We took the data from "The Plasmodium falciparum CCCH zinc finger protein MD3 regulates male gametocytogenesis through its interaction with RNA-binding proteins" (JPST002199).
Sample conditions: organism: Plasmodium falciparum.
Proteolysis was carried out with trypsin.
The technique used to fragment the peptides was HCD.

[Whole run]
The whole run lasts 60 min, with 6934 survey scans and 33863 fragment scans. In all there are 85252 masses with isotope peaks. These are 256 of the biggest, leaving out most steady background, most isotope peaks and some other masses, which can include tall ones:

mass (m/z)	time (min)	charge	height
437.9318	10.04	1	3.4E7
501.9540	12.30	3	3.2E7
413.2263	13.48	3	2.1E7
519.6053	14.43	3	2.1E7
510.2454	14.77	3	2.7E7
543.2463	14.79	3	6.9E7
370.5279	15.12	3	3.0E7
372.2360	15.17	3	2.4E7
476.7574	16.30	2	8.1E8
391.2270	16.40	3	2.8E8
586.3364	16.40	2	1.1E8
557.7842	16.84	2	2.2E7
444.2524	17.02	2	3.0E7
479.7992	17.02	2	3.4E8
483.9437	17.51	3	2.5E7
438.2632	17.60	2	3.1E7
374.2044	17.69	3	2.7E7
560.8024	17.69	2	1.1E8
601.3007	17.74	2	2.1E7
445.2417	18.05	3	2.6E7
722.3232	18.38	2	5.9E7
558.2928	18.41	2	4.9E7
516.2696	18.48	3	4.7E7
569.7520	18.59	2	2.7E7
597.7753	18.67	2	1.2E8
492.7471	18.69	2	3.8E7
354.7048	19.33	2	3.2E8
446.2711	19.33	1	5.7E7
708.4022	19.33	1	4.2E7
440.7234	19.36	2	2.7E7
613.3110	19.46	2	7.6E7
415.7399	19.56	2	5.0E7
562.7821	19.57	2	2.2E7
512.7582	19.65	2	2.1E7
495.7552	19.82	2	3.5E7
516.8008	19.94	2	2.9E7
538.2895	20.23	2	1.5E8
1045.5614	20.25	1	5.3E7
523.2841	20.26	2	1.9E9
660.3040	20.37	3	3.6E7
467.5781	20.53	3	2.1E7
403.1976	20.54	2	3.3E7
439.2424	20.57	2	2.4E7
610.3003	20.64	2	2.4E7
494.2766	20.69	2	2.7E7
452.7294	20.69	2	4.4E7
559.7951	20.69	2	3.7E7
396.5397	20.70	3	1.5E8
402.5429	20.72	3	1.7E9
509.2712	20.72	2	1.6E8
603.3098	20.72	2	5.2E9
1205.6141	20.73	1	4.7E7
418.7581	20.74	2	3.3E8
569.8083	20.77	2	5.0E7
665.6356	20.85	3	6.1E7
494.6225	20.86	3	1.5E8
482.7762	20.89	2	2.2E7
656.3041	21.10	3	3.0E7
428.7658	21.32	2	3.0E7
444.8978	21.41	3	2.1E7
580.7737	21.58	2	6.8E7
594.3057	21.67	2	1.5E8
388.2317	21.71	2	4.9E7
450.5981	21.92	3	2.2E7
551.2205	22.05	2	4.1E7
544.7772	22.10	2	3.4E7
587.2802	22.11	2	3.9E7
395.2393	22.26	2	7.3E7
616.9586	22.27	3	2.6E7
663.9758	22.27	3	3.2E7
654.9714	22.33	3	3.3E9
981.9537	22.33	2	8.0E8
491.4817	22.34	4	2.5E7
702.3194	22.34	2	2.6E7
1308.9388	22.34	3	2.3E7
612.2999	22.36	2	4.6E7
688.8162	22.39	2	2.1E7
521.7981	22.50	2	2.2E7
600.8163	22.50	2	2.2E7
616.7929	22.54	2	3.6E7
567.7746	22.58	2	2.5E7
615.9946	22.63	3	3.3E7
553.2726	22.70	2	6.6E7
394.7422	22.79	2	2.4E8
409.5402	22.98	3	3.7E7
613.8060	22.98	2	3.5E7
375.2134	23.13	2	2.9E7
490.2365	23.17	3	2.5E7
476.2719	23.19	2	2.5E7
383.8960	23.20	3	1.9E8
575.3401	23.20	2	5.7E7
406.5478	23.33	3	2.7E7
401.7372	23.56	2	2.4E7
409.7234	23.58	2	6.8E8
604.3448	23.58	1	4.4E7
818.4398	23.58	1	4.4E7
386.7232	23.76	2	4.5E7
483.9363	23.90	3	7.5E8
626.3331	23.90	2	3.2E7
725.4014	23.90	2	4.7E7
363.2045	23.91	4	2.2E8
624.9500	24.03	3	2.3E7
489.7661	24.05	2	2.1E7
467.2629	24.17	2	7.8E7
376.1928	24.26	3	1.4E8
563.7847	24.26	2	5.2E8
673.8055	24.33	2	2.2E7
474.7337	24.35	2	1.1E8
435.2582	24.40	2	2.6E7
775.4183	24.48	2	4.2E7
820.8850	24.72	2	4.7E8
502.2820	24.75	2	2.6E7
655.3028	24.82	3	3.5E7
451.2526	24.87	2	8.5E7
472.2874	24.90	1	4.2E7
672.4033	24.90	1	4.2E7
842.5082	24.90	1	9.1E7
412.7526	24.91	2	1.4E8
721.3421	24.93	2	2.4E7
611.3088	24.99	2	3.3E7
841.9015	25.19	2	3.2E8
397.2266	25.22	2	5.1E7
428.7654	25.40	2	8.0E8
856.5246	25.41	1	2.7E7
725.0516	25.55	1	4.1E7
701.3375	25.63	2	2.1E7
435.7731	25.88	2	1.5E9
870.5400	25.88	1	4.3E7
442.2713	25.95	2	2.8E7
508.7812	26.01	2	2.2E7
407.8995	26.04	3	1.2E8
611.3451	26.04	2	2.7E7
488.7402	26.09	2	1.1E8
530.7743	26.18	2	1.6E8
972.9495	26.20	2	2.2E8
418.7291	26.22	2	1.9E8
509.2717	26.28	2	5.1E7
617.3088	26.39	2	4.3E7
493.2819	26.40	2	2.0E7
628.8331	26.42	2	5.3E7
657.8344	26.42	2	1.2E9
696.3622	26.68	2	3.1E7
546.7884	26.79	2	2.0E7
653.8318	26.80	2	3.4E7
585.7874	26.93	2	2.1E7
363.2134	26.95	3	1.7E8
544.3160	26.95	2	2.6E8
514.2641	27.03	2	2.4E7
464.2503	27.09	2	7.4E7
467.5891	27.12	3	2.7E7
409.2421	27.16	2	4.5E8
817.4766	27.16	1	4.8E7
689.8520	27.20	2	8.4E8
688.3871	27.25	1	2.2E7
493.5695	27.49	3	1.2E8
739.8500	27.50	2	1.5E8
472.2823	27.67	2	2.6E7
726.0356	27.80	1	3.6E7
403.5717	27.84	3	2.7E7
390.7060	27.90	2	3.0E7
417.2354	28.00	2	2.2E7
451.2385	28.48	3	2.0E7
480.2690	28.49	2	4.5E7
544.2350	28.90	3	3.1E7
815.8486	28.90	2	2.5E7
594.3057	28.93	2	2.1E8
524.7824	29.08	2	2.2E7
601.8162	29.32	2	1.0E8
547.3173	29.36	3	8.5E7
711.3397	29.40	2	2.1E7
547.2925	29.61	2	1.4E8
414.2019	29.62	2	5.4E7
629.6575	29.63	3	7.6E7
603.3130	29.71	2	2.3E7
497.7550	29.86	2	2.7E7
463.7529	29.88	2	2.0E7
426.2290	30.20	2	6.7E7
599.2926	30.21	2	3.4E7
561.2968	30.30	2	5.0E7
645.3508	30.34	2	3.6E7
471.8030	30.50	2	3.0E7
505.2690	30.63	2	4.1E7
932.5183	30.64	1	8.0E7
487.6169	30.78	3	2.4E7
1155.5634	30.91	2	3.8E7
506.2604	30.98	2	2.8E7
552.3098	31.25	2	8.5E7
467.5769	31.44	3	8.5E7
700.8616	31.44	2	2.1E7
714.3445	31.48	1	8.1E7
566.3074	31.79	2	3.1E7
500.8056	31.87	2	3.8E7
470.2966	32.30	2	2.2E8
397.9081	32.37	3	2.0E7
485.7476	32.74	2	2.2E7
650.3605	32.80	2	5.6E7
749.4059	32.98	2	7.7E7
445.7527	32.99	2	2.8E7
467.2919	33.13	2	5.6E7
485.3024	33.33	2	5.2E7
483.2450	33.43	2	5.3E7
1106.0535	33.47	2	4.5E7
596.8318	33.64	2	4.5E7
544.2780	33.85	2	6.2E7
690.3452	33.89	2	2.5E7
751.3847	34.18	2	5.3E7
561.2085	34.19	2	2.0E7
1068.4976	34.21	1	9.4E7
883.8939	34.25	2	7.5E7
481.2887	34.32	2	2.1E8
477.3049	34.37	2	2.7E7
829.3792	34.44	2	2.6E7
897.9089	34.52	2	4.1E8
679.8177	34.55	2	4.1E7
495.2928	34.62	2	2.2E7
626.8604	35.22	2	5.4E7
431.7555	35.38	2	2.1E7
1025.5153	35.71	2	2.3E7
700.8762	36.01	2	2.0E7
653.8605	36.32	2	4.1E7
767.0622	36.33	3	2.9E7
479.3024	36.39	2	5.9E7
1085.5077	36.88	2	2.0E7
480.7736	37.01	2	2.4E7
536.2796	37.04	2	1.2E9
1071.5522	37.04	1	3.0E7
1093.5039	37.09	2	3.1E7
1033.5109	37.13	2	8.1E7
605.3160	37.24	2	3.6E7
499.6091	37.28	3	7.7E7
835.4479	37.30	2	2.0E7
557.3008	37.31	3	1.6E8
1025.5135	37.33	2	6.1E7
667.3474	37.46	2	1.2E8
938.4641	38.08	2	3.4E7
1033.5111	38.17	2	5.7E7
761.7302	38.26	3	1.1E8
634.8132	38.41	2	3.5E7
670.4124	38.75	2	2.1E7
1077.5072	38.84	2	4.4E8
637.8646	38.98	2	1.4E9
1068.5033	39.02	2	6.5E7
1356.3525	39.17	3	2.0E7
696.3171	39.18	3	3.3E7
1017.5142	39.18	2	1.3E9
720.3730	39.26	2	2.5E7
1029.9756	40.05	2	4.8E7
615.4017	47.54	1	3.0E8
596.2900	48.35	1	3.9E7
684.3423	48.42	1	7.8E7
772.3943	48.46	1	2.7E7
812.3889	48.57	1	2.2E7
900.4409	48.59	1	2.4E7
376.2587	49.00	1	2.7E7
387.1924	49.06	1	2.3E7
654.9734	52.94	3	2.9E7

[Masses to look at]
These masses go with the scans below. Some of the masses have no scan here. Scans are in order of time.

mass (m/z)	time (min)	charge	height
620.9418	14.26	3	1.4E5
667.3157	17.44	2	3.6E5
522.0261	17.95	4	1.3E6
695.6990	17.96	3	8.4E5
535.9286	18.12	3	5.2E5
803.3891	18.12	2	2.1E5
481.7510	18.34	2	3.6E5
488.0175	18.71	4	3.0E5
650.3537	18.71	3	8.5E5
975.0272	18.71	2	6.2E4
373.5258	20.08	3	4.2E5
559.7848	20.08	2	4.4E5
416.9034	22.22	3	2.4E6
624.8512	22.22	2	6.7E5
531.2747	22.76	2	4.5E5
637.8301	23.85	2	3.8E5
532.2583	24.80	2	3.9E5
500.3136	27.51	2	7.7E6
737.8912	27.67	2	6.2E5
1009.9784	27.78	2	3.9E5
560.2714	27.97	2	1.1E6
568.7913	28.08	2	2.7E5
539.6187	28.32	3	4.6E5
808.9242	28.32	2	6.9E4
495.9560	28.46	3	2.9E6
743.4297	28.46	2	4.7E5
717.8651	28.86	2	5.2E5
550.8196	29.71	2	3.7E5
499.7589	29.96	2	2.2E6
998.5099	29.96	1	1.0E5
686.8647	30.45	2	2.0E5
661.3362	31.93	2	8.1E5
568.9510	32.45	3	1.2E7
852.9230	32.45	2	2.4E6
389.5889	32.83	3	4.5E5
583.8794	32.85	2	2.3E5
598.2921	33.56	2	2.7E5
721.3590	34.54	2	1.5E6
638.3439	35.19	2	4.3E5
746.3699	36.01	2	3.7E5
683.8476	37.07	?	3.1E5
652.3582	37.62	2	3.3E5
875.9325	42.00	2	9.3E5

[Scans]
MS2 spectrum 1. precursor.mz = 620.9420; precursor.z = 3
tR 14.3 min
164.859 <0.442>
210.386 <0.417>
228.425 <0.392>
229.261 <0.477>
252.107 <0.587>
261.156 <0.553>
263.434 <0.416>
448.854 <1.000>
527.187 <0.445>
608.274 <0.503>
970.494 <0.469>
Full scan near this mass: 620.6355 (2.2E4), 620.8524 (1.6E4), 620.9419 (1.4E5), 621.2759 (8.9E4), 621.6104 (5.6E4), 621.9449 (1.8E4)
Interpreted peaks: y2 +NK (261.156), b2 +HN (252.107), b5 +LEN (608.274)
Potential peptides:
1) HNLENNEYNNETQNK - about even

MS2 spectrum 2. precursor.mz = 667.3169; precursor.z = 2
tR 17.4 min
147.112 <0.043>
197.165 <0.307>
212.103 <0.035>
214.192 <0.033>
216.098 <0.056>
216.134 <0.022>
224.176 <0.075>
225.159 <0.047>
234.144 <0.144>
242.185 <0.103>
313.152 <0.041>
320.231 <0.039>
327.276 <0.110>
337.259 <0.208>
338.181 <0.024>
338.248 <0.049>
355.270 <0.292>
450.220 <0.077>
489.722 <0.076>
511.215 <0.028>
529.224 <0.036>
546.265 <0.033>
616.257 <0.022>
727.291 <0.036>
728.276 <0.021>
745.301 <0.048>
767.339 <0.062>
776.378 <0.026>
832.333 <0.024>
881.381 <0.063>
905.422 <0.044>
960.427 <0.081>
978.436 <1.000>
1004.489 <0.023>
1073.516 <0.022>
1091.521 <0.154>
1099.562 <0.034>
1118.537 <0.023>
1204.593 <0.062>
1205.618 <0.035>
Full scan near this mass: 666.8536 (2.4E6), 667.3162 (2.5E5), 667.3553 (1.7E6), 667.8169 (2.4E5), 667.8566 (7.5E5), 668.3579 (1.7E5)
Interpreted peaks: y1 +K (147.112), y7 (776.378), y8 +E (905.422), y9 +V (1004.489), y10 +N (1118.537), b2 +NT (216.098)
Potential peptides:
1) NTNVEIDNSAEK - highly likely

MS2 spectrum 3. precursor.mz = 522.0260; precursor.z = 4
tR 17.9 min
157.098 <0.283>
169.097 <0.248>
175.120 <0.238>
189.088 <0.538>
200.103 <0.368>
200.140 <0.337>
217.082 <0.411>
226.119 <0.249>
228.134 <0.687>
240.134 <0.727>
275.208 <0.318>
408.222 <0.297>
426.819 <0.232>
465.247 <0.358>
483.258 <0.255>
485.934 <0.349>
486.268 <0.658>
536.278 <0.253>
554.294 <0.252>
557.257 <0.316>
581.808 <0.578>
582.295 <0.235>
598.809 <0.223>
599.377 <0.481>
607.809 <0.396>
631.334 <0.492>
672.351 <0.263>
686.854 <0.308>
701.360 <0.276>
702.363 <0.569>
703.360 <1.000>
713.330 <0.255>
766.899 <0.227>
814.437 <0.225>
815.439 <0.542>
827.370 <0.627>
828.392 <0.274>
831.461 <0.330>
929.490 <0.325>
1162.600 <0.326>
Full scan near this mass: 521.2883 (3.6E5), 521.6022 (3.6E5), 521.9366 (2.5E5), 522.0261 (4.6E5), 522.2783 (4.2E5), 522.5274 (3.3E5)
Interpreted peaks: y2 +KK (275.208), y6 (703.360), y7 +K (831.461), y10 +TTE (1162.600), y10(2+) (581.808), y11(2+) +V (631.334), b2 +VG (157.098), b6 (483.258), b7 +A (554.294), y7-17 (814.437), y12-17(2+) (686.854), b3-18 (226.119), b6-18 (465.247), b7-18 (536.278), int(APA) (240.134), int(PSEDK) (557.257)
Potential peptides:
1) VGSAPAAAAQVTTEKPSEDKK - highly likely

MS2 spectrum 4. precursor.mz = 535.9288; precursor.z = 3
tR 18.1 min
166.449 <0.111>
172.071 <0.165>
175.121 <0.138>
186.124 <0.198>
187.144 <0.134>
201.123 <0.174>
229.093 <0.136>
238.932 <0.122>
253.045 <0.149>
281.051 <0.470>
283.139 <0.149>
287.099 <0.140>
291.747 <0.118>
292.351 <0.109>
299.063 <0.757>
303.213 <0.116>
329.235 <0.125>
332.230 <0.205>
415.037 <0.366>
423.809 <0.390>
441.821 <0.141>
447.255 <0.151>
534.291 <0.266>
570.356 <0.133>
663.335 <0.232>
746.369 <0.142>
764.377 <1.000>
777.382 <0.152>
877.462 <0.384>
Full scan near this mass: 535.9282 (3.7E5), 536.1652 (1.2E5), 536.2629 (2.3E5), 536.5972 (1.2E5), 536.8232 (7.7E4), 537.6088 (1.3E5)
Interpreted peaks: y3 +GKK (332.230), y4 +D (447.255), y5 +S (534.291), y6 +E (663.335), y7 +T (764.377), y8 +L (877.462), y14(2+) (746.369), b2 +NG (172.071), b3 +D (287.099)
Potential peptides:
1) NGDLNNTLTESDGKK - almost certain

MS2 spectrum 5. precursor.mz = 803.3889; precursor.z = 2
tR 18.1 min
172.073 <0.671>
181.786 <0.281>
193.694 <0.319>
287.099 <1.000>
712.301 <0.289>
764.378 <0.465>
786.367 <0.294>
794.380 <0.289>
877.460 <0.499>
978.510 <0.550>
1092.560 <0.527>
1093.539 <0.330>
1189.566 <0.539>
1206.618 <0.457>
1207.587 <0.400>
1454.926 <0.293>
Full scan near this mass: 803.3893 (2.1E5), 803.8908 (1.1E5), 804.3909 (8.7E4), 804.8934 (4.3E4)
Same neutral mass as scan 4, in a different charge state and at about the same time. Shared peaks include scan 4's b2, b3, y7 and y8.
Interpreted peaks: y7 (764.378), y8 +L (877.460), y9 +T (978.510), y10 +N (1092.560), y11 +N (1206.618), b2 +NG (172.073), b3 +D (287.099), y11-17 (1189.566), b7-17 (712.301), p-18(2+) (794.380)
Potential peptides:
1) NGDLNNTLTESDGKK - almost certain

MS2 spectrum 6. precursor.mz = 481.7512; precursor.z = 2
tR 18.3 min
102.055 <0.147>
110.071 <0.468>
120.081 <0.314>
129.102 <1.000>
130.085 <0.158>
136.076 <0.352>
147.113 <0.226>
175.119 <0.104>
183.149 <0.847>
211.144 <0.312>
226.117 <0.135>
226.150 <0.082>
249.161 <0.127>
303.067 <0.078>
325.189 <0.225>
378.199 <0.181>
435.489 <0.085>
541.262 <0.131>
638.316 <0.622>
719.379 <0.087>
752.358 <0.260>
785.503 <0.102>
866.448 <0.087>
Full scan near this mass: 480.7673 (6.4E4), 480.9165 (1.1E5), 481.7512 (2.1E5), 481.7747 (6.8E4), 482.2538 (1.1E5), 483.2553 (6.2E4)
Interpreted peaks: y1 +K (147.113), y4 +GSS (378.199), y5 +Y (541.262), y6 +P (638.316), y7 +N (752.358), b2 +PL (211.144), b3 +N (325.189), y1-18 (129.102), y1-17 (130.085), a2 (183.149), immonium Y (136.076)
Potential peptides:
1) PLNPYGSSK - almost certain

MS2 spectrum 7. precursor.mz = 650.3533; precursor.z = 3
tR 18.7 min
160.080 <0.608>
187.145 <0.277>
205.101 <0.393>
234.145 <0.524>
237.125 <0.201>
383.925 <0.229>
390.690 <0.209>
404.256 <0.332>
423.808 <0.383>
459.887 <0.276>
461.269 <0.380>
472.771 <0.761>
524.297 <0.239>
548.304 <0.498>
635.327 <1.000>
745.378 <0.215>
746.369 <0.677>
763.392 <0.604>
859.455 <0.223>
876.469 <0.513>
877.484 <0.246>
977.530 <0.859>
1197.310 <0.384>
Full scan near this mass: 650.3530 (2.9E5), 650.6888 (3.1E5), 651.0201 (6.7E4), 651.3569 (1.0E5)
Interpreted peaks: y2 +SK (234.145), y4 +GL (404.256), y5 +G (461.269), y6 +S (548.304), y7 +S (635.327), y8 +Q (763.392), y9 +I (876.469), y10 +T (977.530), b7 (859.455), y8-18 (745.378), y8-17 (746.369), a2 (205.101)
Potential peptides:
1) MTNKKQQITIQSSGGLSK - almost certain

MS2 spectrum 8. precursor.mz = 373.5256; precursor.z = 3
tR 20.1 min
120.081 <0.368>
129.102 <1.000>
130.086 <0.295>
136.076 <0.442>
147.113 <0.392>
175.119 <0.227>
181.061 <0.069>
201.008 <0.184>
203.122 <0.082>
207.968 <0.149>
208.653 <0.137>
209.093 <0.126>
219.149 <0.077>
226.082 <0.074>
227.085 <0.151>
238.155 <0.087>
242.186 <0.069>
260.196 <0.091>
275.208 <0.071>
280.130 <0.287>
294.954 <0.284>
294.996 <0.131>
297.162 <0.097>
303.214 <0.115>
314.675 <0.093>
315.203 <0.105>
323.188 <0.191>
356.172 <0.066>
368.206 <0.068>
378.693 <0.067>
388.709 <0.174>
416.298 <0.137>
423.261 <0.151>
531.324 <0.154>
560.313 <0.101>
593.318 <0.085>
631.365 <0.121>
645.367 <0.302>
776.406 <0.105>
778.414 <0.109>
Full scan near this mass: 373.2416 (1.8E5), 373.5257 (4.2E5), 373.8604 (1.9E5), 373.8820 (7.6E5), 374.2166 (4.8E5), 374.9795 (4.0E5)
Interpreted peaks: y1 +R (175.119), y2 +K (303.214), y3 +I (416.298), y3(2+) (208.653), y4 +D (531.324), y5 +N (645.367), y5(2+) (323.188), y6 +M (776.406), y6(2+) (388.709), y5-17(2+) (314.675), b2-18 (226.082)
Potential peptides:
1) ENVMNDIKR - almost certain

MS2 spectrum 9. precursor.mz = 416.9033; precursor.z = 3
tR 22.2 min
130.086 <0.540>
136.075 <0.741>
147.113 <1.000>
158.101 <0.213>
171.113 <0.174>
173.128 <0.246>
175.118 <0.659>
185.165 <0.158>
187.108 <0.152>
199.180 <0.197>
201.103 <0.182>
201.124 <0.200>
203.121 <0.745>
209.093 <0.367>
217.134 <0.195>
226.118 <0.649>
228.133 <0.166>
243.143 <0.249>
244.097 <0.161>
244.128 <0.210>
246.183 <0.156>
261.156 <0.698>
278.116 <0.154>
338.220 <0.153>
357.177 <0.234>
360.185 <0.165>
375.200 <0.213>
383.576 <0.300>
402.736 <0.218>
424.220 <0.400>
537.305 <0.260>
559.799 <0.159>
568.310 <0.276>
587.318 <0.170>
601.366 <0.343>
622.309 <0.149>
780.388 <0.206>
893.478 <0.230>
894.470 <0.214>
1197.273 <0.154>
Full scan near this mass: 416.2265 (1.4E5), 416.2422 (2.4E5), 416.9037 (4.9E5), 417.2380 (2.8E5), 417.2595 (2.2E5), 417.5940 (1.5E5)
Interpreted peaks: y1 +K (147.113), y2 +N (261.156), y3 +Y (424.220), y4 +L (537.305), y6 +NE (780.388), y7 +L (893.478), y9(2+) +NK (568.310), b2 +LN (228.133), y1-17 (130.086), y2-17 (244.128), y9-17(2+) (559.799), b3-18 (338.220), int(YN) (278.116), int(LNE) (357.177), immonium Y (136.075)
Potential peptides:
1) LNKLNELYNK - almost certain

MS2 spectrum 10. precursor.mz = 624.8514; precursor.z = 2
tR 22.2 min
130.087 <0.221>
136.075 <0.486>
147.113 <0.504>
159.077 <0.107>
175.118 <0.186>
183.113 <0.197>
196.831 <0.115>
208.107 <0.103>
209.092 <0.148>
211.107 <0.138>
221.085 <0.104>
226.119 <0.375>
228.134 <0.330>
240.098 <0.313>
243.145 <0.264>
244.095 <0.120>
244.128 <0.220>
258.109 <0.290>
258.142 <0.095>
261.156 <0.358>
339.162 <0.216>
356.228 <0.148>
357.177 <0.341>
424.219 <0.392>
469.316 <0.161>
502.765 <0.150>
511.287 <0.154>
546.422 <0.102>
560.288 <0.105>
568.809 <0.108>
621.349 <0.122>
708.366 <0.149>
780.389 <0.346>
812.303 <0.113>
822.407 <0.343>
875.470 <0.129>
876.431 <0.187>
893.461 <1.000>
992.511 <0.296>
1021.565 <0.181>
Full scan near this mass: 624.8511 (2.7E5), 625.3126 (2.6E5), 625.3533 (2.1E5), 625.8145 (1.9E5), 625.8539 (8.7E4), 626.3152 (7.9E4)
Same neutral mass as scan 9, in a different charge state and at about the same time. Shared peaks include scan 9's b2, y1, y2, y3 and y6.
Interpreted peaks: y1 +K (147.113), y2 +N (261.156), y3 +Y (424.219), y6 +NEL (780.389), y8 +KL (1021.565), y8(2+) (511.287), b2 +LN (228.134), b3 +K (356.228), b4 +L (469.316), y1-17 (130.087), y2-18 (243.145), y2-17 (244.128), y7-18 (875.470), b2-17 (211.107), int(NE) (244.095), int(LNE) (357.177), immonium Y (136.075)
Potential peptides:
1) LNKLNELYNK - almost certain

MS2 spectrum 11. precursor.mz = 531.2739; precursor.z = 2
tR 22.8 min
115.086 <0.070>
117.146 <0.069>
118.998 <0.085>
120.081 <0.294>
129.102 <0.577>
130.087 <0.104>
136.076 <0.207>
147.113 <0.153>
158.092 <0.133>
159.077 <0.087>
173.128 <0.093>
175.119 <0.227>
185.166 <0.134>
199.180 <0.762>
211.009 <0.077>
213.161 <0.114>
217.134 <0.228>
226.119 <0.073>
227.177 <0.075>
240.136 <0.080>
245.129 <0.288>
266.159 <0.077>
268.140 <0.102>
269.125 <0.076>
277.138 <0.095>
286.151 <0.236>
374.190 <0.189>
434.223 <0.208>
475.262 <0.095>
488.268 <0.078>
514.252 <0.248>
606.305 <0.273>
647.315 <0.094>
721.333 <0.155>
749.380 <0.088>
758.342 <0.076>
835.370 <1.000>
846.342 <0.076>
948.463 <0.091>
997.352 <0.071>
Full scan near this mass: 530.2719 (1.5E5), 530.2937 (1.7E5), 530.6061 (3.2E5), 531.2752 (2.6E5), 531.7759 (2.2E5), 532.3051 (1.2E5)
Interpreted peaks: y1 +R (175.119), y4 +NVS (475.262), y5 +M (606.305), y6 +D (721.333), y7 +N (835.370), y8 +I (948.463), b2 +LI (227.177), y1-17 (158.092), y2-17 (245.129), a2 (199.180)
Potential peptides:
1) LINDMNVSR - almost certain

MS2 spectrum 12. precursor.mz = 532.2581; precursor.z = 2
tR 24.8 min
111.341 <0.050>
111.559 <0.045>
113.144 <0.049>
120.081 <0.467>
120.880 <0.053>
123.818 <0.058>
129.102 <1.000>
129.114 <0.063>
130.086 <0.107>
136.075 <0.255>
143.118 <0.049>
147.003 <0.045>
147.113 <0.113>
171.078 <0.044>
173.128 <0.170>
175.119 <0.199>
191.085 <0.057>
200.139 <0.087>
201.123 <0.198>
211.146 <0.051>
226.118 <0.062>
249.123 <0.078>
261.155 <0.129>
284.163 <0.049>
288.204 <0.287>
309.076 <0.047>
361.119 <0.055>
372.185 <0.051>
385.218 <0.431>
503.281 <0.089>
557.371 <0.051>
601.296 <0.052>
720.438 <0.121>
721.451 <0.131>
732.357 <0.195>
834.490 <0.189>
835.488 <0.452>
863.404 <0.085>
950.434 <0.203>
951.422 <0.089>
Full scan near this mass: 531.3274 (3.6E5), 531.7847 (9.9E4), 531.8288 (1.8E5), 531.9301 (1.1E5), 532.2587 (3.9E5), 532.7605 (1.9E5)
Interpreted peaks: y1 +K (147.113), y2 +N (261.155), y4 +LE (503.281), y6 +ND (732.357), y7 +M (863.404), y8 +S (950.434), b2 +LS (201.123), y1-18 (129.102), y1-17 (130.086), y3-18 (372.185), a2 (173.128), int(MND) (361.119)
Potential peptides:
1) LSMNDLENK - almost certain

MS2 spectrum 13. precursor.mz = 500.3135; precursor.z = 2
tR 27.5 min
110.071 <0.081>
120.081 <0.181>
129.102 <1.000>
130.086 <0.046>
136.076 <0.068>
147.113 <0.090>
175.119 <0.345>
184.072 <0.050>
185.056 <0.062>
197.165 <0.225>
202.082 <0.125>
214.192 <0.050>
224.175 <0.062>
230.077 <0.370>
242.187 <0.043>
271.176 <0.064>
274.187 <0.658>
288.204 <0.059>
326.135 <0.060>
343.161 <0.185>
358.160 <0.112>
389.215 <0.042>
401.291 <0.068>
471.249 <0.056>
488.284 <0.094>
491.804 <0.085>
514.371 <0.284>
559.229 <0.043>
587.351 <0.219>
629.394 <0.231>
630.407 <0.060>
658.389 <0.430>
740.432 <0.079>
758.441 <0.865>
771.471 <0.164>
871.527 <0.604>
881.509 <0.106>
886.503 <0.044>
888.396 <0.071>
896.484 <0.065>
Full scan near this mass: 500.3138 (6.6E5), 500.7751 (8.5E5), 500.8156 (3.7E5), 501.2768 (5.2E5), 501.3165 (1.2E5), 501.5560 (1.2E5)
Interpreted peaks: y1 +R (175.119), y2 +I (288.204), y3 +I (401.291), y4 +I (514.371), y5 +D (629.394), y6 +E (758.441), y7 +I (871.527), b2 +KI (242.187), y2-17 (271.176), y6-18 (740.432), b2-18 (224.175), a2 (214.192), p-17(2+) (491.804), int(IED) (358.160), int(IEDI) (471.249)
Potential peptides:
1) KIEDIIIR - almost certain
Likely also present: NDLAVVDVR [z=2] - b2 (230.077), y2 (274.187), b3 (343.161), y3 (389.215), y4 (488.284), y5 (587.351), y6 (658.389), y7 (771.471), y8 (886.503)

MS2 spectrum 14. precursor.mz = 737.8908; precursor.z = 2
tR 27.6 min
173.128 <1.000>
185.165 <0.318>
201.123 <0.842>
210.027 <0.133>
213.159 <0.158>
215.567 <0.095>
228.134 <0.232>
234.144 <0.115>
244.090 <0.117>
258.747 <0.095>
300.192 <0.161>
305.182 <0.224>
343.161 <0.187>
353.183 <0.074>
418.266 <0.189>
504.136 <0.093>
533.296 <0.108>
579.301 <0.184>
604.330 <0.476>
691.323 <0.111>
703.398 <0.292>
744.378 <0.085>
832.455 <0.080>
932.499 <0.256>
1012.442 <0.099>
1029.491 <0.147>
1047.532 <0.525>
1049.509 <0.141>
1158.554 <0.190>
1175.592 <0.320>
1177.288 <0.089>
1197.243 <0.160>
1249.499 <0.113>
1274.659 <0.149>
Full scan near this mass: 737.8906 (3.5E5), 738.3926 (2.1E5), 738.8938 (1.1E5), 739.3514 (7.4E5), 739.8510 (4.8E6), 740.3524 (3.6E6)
Interpreted peaks: y2 +SK (234.144), y3 +A (305.182), y4 +L (418.266), y6 +GE (604.330), y7 +V (703.398), y9 +TQ (932.499), y10 +D (1047.532), y11 +Q (1175.592), y12 +V (1274.659), b2 +SI (201.123), b3 +V (300.192), y11-17 (1158.554), a2 (173.128), int(IV-28) (185.165), int(IV) (213.159), int(VQ) (228.134), int(VQD) (343.161)
Potential peptides:
1) SIVQDTQVGELASK - almost certain

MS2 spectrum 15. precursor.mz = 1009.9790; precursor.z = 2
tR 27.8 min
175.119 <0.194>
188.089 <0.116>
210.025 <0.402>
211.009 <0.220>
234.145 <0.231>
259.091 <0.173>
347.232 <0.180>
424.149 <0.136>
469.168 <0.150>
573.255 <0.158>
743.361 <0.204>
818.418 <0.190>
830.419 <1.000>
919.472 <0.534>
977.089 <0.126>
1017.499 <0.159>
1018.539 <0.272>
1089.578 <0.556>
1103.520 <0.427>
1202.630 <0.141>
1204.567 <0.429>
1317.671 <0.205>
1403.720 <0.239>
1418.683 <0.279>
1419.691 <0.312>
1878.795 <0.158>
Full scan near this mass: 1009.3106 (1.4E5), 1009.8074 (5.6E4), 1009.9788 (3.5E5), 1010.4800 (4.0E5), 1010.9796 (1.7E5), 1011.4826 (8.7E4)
Interpreted peaks: y2 +SK (234.145), y3 +I (347.232), y7 (818.418), y8 +T (919.472), y9 +V (1018.539), y10 +A (1089.578), y13 +SNI (1403.720), b2 +EE (259.091), b4-18 (469.168)
Potential peptides:
1) EENNESNIAVTEENVISK - highly likely

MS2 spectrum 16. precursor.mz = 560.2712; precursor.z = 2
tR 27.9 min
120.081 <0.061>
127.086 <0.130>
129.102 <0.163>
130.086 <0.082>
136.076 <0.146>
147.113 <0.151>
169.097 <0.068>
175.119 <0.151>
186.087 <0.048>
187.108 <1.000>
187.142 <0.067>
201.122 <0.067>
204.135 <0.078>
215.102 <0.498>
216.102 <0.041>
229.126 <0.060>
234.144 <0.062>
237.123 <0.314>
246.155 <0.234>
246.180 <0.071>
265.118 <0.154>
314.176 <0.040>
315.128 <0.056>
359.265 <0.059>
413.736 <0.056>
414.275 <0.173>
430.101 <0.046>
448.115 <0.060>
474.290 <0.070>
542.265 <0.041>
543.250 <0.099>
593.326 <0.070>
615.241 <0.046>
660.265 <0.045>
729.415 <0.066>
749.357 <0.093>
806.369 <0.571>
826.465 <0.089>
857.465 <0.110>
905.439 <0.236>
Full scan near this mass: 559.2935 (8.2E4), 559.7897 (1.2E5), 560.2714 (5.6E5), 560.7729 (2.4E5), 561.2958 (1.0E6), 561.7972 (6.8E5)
Interpreted peaks: y1 +K (147.113), y2 +V (246.180), y3 +L (359.265), y4 +D (474.290), y7 +GCD (749.357), y8 +G (806.369), y9 +V (905.439), b2 +DV (215.102), y1-18 (129.102), y1-17 (130.086), a2 (187.108)
Potential peptides:
1) DVVGGCDDLVK - almost certain

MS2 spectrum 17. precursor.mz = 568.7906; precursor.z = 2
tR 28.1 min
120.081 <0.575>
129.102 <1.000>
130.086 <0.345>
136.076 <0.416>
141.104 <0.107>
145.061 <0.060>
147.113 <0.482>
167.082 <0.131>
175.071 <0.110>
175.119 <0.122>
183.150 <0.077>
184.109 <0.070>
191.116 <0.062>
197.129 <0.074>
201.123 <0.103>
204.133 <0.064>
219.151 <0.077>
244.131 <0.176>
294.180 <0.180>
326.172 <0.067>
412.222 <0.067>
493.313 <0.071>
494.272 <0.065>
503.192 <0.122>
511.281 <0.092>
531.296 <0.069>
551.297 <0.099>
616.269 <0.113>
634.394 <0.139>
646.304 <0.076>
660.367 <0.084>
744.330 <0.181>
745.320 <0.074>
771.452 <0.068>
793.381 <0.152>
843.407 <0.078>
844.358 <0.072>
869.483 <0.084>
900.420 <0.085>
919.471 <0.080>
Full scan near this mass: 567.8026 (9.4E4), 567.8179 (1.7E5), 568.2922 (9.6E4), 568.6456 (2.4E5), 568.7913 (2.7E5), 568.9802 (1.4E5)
Interpreted peaks: y1 +K (147.113), y2 +F (294.180), y5 +LQV (634.394), y6 +H (771.452), y8(2+) +SY (511.281), b4 (503.192), b5 +L (616.269), b6 +Q (744.330), b7 +V (843.407), y1-18 (129.102), y1-17 (130.086), a2 (175.071), immonium F (120.081), immonium Y (136.076)
Potential peptides:
1) DSYHLQVFK - almost certain

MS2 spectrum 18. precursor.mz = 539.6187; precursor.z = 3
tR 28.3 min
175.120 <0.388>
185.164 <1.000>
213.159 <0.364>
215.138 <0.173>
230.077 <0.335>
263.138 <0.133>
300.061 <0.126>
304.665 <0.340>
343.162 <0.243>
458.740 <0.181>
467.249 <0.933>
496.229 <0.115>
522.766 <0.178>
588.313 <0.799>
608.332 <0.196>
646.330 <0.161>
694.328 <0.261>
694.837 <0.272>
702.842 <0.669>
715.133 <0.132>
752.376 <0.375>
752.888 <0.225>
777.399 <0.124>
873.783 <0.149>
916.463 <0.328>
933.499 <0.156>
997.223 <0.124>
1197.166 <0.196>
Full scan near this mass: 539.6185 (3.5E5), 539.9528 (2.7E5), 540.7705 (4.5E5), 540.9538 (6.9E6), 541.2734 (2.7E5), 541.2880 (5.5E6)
Interpreted peaks: y1 +R (175.120), y4 +NYR (608.332), y4(2+) (304.665), y7 +PLD (933.499), y7(2+) (467.249), y9(2+) +LE (588.313), y11(2+) +ND (702.842), y12(2+) +V (752.376), b2 +IV (213.159), y7-17 (916.463), y7-17(2+) (458.740), y8-18(2+) (522.766), y11-17(2+) (694.328), a2 (185.164), int(ND) (230.077), int(NDL) (343.162)
Potential peptides:
1) IVNDLEPLDNYRR - almost certain

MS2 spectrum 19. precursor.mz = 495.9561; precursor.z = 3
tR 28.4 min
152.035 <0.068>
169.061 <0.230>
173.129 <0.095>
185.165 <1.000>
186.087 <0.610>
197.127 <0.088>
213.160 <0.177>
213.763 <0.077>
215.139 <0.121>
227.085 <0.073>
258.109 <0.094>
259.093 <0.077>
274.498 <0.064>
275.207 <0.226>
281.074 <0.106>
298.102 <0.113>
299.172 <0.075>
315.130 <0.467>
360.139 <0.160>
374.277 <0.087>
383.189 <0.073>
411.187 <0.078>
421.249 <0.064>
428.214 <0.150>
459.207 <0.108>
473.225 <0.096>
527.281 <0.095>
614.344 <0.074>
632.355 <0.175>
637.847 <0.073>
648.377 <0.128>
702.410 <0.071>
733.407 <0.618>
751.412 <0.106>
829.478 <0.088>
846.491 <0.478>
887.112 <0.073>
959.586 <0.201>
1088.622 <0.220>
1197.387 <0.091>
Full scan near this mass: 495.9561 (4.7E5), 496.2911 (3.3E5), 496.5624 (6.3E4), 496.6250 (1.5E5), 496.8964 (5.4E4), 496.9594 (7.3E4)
Interpreted peaks: y2 +KK (275.207), y3 +V (374.277), y5 +EE (632.355), y6 +T (733.407), y7 +I (846.491), y8 +I (959.586), y9 +E (1088.622), b2 +VI (213.160), b5 +GQE (527.281), y5-18 (614.344), y7-17 (829.478), a2 (185.165), int(GQ) (186.087), int(IT-18) (197.127), int(IT) (215.139), int(QE) (258.109), int(EE) (259.093), int(IGQ) (299.172), int(GQE) (315.130), int(TEE) (360.139), int(IGQE) (428.214), int(TEEV) (459.207), int(ITEE) (473.225)
Potential peptides:
1) VIGQEIITEEVKK - almost certain

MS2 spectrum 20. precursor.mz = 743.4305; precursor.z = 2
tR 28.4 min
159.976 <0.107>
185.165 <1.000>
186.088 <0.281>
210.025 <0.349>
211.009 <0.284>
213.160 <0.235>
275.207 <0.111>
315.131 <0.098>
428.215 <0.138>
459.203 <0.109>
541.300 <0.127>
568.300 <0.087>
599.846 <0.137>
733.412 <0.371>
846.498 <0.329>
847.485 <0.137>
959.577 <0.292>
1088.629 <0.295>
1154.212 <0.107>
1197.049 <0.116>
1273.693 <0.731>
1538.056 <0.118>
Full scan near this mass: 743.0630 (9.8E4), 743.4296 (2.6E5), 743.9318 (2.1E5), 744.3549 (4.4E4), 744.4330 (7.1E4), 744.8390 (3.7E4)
Same neutral mass as scan 19, at another charge and at about the same time. Recurring here: that scan's b2, y2, y6, y7, y8 and y9.
Interpreted peaks: y2 +KK (275.207), y6 (733.412), y7 +I (846.498), y8 +I (959.577), y9 +E (1088.629), y11 +GQ (1273.693), b2 +VI (213.160), y10-18(2+) (599.846), a2 (185.165), int(GQ) (186.088), int(GQE) (315.131), int(IGQE) (428.215)
Potential peptides:
1) VIGQEIITEEVKK - almost certain

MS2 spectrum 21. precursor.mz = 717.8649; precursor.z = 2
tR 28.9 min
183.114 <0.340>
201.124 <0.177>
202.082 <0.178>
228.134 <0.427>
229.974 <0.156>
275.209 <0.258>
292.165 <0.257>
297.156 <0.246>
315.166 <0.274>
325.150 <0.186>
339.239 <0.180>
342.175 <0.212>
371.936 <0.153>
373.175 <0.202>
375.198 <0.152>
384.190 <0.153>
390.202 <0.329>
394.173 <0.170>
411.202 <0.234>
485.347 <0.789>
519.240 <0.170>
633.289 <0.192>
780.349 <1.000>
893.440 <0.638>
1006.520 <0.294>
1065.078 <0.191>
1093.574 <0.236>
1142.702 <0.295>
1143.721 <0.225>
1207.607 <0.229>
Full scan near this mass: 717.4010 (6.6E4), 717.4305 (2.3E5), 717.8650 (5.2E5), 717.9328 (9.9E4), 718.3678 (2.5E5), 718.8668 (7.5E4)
Interpreted peaks: y3 +NEK (390.202), y4 +E (519.240), y5 +N (633.289), y6 +F (780.349), y7 +I (893.440), y8 +L (1006.520), y9 +S (1093.574), y10 +N (1207.607), b2 +IN (228.134), b3 +N (342.175), y3-17 (373.175), b3-17 (325.150), b4-18 (411.202), int(SL-18) (183.114), int(SL) (201.124), int(NS) (202.082), int(NSL-18) (297.156), int(NSL) (315.166)
Potential peptides:
1) INNSLIFNENEK - almost certain

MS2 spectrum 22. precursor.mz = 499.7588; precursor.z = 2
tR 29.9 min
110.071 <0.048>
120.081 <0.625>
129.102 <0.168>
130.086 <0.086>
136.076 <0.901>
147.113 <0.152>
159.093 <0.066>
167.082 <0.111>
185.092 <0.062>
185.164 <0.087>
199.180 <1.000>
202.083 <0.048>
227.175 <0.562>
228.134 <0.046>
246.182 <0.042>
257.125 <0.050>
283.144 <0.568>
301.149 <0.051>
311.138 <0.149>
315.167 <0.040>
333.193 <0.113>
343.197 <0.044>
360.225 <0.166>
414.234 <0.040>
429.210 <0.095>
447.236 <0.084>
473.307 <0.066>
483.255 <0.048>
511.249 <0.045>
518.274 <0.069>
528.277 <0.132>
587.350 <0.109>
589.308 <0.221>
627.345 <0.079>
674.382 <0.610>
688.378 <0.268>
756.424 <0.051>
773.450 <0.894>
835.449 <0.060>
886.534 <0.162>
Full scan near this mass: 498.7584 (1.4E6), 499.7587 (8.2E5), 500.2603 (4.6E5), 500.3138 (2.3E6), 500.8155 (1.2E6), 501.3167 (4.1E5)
Interpreted peaks: y1 +K (147.113), y2 +W (333.193), y3 +N (447.236), y4 +A (518.274), y5 +A (589.308), y6 +V (688.378), y7 +F (835.449), b2 +YF (311.138), y1-18 (129.102), y1-17 (130.086), a2 (283.144), int(AAN) (257.125), immonium F (120.081), immonium Y (136.076), immonium W (159.093)
Potential peptides:
1) YFVAANWK - almost certain
Likely also present: LLVSNLNVK [z=2] - b2 (227.175), y2 (246.182), y3 (360.225), y4 (473.307), y5 (587.350), y6 (674.382), y7 (773.450), y8 (886.534)

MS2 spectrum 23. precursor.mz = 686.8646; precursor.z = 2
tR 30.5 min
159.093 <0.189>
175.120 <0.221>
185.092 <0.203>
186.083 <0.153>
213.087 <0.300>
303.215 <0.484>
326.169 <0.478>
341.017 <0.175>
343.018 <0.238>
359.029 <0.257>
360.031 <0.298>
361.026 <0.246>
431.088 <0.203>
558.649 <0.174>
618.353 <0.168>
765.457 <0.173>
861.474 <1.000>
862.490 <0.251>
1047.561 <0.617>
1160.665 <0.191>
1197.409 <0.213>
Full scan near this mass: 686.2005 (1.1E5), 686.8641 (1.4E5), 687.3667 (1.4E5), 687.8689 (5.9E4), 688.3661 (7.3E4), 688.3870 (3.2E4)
Interpreted peaks: y1 +R (175.120), y2 +K (303.215), y5 +VTD (618.353), y8 +GSV (861.474), y9 +W (1047.561), y10 +L (1160.665), b2 +DP (213.087), b3 +L (326.169), a2 (185.092), immonium W (159.093)
Potential peptides:
1) DPLWGSVVTDKR - almost certain

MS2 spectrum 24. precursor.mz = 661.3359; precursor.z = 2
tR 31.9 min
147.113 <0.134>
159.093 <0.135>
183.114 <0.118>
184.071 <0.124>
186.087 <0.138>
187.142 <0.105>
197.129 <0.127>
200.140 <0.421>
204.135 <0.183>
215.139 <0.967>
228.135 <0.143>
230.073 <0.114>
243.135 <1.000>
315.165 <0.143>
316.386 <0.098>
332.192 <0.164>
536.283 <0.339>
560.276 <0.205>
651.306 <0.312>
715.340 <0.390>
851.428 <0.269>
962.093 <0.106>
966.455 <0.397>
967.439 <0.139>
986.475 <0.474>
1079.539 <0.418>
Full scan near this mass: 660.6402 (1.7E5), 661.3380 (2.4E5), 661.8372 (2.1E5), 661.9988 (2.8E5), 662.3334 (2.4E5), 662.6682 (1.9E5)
Interpreted peaks: y1 +K (147.113), y2 +G (204.135), y3 +Q (332.192), y5 +GF (536.283), y6 +D (651.306), y8 +SI (851.428), y9 +D (966.455), y10 +I (1079.539), b2 +IE (243.135), y3-17 (315.165), a2 (215.139), int(QG) (186.087)
Potential peptides:
1) IEIDSIDGFQGK - almost certain

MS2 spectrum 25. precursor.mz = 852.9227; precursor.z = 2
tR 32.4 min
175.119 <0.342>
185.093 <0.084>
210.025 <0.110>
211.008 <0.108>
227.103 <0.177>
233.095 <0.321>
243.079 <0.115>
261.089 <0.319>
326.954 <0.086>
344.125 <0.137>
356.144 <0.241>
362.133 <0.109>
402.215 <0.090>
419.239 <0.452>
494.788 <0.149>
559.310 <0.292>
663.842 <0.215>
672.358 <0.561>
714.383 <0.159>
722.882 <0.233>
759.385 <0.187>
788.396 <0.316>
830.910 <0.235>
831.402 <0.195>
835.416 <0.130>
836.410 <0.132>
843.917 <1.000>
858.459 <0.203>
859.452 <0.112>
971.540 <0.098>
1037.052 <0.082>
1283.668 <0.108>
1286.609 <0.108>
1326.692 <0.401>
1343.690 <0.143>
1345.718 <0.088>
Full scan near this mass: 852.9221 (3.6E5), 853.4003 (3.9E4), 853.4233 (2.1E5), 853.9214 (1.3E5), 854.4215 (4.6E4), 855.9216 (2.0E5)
Interpreted peaks: y1 +R (175.119), y3 +PF (419.239), y8(2+) (494.788), y9(2+) +E (559.310), y11 +PE (1343.690), y11(2+) (672.358), y12(2+) +T (722.882), y13(2+) +M (788.396), b2 +EM (261.089), b3 +T (362.133), b11 (1286.609), y3-17 (402.215), y6-17 (759.385), y7-17 (858.459), y8-17 (971.540), y11-17 (1326.692), y11-17(2+) (663.842), b2-18 (243.079), b3-18 (344.125), a2 (233.095), p-18(2+) (843.917), int(PE) (227.103), int(PEE) (356.144)
Potential peptides:
1) EMTPEEIVNSRPFR - almost certain

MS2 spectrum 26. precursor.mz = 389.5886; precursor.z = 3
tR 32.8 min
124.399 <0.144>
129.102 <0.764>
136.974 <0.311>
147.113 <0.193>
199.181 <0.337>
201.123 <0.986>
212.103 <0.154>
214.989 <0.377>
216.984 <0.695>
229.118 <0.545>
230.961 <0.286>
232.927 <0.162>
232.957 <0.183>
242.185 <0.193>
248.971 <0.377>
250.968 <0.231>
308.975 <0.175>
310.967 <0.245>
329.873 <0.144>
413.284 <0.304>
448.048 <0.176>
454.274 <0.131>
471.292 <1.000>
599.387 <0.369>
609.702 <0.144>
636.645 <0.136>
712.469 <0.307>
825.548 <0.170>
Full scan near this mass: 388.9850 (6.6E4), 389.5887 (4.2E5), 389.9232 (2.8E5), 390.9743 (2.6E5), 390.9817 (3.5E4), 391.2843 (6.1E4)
Interpreted peaks: y1 +K (147.113), y4 +PNL (471.292), y5 +K (599.387), y6 +I (712.469), y7 +L (825.548), y7(2+) (413.284), b2 +ID (229.118), y1-18 (129.102), y2-18 (242.185), a2 (201.123), int(PN) (212.103)
Potential peptides:
1) IDILIKPNLK - almost certain

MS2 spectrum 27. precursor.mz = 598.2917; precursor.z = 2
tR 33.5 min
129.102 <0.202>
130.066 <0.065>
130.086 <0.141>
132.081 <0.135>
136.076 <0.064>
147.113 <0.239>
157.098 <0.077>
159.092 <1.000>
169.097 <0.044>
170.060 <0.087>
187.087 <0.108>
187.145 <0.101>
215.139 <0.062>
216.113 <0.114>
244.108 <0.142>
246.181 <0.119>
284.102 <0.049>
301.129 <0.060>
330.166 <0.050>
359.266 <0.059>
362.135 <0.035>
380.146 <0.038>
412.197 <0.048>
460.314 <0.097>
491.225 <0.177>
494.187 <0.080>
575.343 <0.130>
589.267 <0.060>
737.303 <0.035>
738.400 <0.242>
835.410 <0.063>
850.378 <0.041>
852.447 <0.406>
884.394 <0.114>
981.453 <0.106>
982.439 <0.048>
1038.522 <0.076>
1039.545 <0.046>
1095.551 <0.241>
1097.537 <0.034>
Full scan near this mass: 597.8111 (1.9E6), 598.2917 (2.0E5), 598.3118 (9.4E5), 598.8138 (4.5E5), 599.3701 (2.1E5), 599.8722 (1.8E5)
Interpreted peaks: none
Potential peptides: unidentified
Seems to contain ions of: VGWNYDTLVK [z=2] - y1 (147.113), b2 (157.098), y2 (246.181), y3 (359.266), y4 (460.314), y5 (575.343), y6 (738.400), y7 (852.447), y8 (1038.522), y9 (1095.551)

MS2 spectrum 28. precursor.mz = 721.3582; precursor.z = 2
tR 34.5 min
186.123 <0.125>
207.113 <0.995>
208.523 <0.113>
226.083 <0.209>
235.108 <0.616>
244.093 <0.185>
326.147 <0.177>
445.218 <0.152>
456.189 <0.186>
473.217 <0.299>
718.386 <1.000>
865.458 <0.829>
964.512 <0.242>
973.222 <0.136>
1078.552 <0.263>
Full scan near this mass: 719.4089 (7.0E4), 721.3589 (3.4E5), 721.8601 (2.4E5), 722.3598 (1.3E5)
Interpreted peaks: y6 (718.386), y7 +F (865.458), y8 +V (964.512), y9 +N (1078.552), b2 +AY (235.108), a2 (207.113), int(EN-18) (226.083), int(EN) (244.093), int(PNN) (326.147)
Potential peptides:
1) AYENVFPNNFVK - highly likely

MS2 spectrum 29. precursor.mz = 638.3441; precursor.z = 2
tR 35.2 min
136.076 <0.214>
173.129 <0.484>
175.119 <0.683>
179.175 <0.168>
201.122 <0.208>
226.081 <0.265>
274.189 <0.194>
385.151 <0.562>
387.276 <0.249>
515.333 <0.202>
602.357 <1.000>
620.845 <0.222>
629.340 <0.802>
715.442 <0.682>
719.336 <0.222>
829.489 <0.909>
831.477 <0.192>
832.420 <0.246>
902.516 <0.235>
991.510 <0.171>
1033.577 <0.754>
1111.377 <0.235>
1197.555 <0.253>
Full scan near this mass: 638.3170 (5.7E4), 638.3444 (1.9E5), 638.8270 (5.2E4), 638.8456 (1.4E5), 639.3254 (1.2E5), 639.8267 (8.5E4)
Interpreted peaks: y1 +R (175.119), y2 +V (274.189), y3 +I (387.276), y4 +Q (515.333), y5 +S (602.357), y6 +L (715.442), y7 +N (829.489), y9 +GF (1033.577), b2-17 (226.081), p-18(2+) (629.340), int(LS-28) (173.129), int(LS) (201.122)
Potential peptides:
1) QNGFNLSQIVR - almost certain

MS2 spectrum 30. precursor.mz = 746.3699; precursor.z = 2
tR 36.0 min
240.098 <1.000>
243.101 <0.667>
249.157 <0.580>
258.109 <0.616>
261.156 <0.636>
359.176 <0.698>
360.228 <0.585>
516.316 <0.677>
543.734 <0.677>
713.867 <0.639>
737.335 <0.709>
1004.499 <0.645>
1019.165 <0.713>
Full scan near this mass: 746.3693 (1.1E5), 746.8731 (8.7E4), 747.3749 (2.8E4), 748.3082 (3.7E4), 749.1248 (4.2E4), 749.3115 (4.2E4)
Interpreted peaks: y2 +NK (261.156), y3 +V (360.228), y5 +GV (516.316), b2 +(ac)-AE (243.101)
Potential peptides:
1) (ac)-AEQFTEDIGVVNK - highly likely

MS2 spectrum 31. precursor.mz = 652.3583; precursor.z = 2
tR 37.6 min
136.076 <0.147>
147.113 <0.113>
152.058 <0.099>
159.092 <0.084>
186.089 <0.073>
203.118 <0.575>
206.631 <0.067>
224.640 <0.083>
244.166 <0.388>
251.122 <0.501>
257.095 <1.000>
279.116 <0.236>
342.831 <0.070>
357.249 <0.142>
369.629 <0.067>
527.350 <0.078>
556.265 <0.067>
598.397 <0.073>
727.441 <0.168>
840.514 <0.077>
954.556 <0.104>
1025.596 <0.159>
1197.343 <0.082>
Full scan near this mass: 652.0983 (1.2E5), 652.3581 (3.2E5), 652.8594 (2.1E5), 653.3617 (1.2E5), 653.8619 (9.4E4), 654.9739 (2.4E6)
Interpreted peaks: y1 +K (147.113), y2 +P (244.166), y3 +L (357.249), y5 +GI (527.350), y6 +A (598.397), y7 +E (727.441), y8 +I (840.514), y9 +N (954.556), y10 +A (1025.596), b2 +FM (279.116), a2 (251.122), int(AN) (186.089)
Potential peptides:
1) FMANIEAGILPK - almost certain

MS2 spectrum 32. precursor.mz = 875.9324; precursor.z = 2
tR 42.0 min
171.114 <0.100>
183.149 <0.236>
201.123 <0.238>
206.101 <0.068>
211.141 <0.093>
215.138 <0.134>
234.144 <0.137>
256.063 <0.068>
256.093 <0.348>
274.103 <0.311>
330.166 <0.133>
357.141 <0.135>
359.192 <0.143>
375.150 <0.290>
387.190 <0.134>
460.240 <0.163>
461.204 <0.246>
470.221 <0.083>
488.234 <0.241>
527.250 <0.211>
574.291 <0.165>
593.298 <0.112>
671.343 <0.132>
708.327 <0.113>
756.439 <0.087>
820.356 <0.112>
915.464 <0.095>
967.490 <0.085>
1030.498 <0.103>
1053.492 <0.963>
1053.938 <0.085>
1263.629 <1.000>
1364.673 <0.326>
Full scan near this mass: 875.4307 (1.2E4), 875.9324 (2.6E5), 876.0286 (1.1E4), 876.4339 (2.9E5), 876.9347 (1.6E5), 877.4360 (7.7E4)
Interpreted peaks: y2 +SK (234.144), y5 +IMD (593.298), y6 +D (708.327), y9 +PTF (1053.492), y9(2+) (527.250), y11 +PL (1263.629), y12 +T (1364.673), b3 +GTD (274.103), b4 +I (387.190), b5 +T (488.234), b3-18 (256.093), b5-18 (470.221), a4 (359.192), a5 (460.240), int(IT) (215.138), int(TDI) (330.166), int(PTFD) (461.204), int(PTFDI) (574.291), int(PLPTFD) (671.343)
Potential peptides:
1) GTDITPLPTFDIMDSK - highly likely

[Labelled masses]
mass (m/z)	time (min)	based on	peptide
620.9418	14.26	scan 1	HNLENNEYNNETQNK (uncertain)
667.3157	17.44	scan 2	NTNVEIDNSAEK
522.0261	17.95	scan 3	VGSAPAAAAQVTTEKPSEDKK
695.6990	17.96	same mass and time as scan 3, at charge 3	VGSAPAAAAQVTTEKPSEDKK
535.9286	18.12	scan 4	NGDLNNTLTESDGKK
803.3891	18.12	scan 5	NGDLNNTLTESDGKK
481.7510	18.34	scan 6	PLNPYGSSK
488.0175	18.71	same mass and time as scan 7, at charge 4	MTNKKQQITIQSSGGLSK
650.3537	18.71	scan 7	MTNKKQQITIQSSGGLSK
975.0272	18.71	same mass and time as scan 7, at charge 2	MTNKKQQITIQSSGGLSK
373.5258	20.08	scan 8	ENVMNDIKR
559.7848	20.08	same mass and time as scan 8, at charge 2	ENVMNDIKR
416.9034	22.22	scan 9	LNKLNELYNK
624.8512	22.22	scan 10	LNKLNELYNK
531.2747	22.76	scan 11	LINDMNVSR
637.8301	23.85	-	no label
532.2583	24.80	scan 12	LSMNDLENK
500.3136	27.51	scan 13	KIEDIIIR
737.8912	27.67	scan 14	SIVQDTQVGELASK
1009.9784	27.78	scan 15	EENNESNIAVTEENVISK
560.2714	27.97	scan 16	DVVGGCDDLVK
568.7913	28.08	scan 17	DSYHLQVFK
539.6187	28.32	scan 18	IVNDLEPLDNYRR
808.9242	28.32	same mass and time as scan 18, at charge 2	IVNDLEPLDNYRR
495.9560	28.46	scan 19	VIGQEIITEEVKK
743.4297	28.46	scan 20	VIGQEIITEEVKK
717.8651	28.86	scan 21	INNSLIFNENEK
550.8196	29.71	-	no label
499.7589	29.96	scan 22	YFVAANWK
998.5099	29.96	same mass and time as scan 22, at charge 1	YFVAANWK
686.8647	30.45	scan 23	DPLWGSVVTDKR
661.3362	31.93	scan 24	IEIDSIDGFQGK
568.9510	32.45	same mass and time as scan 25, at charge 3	EMTPEEIVNSRPFR
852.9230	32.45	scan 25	EMTPEEIVNSRPFR
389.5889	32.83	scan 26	IDILIKPNLK
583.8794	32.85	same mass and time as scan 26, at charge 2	IDILIKPNLK
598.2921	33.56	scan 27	no label
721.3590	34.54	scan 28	AYENVFPNNFVK
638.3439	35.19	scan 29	QNGFNLSQIVR
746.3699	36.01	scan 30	(ac)-AEQFTEDIGVVNK
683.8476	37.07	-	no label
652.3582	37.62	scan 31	FMANIEAGILPK
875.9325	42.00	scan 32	GTDITPLPTFDIMDSK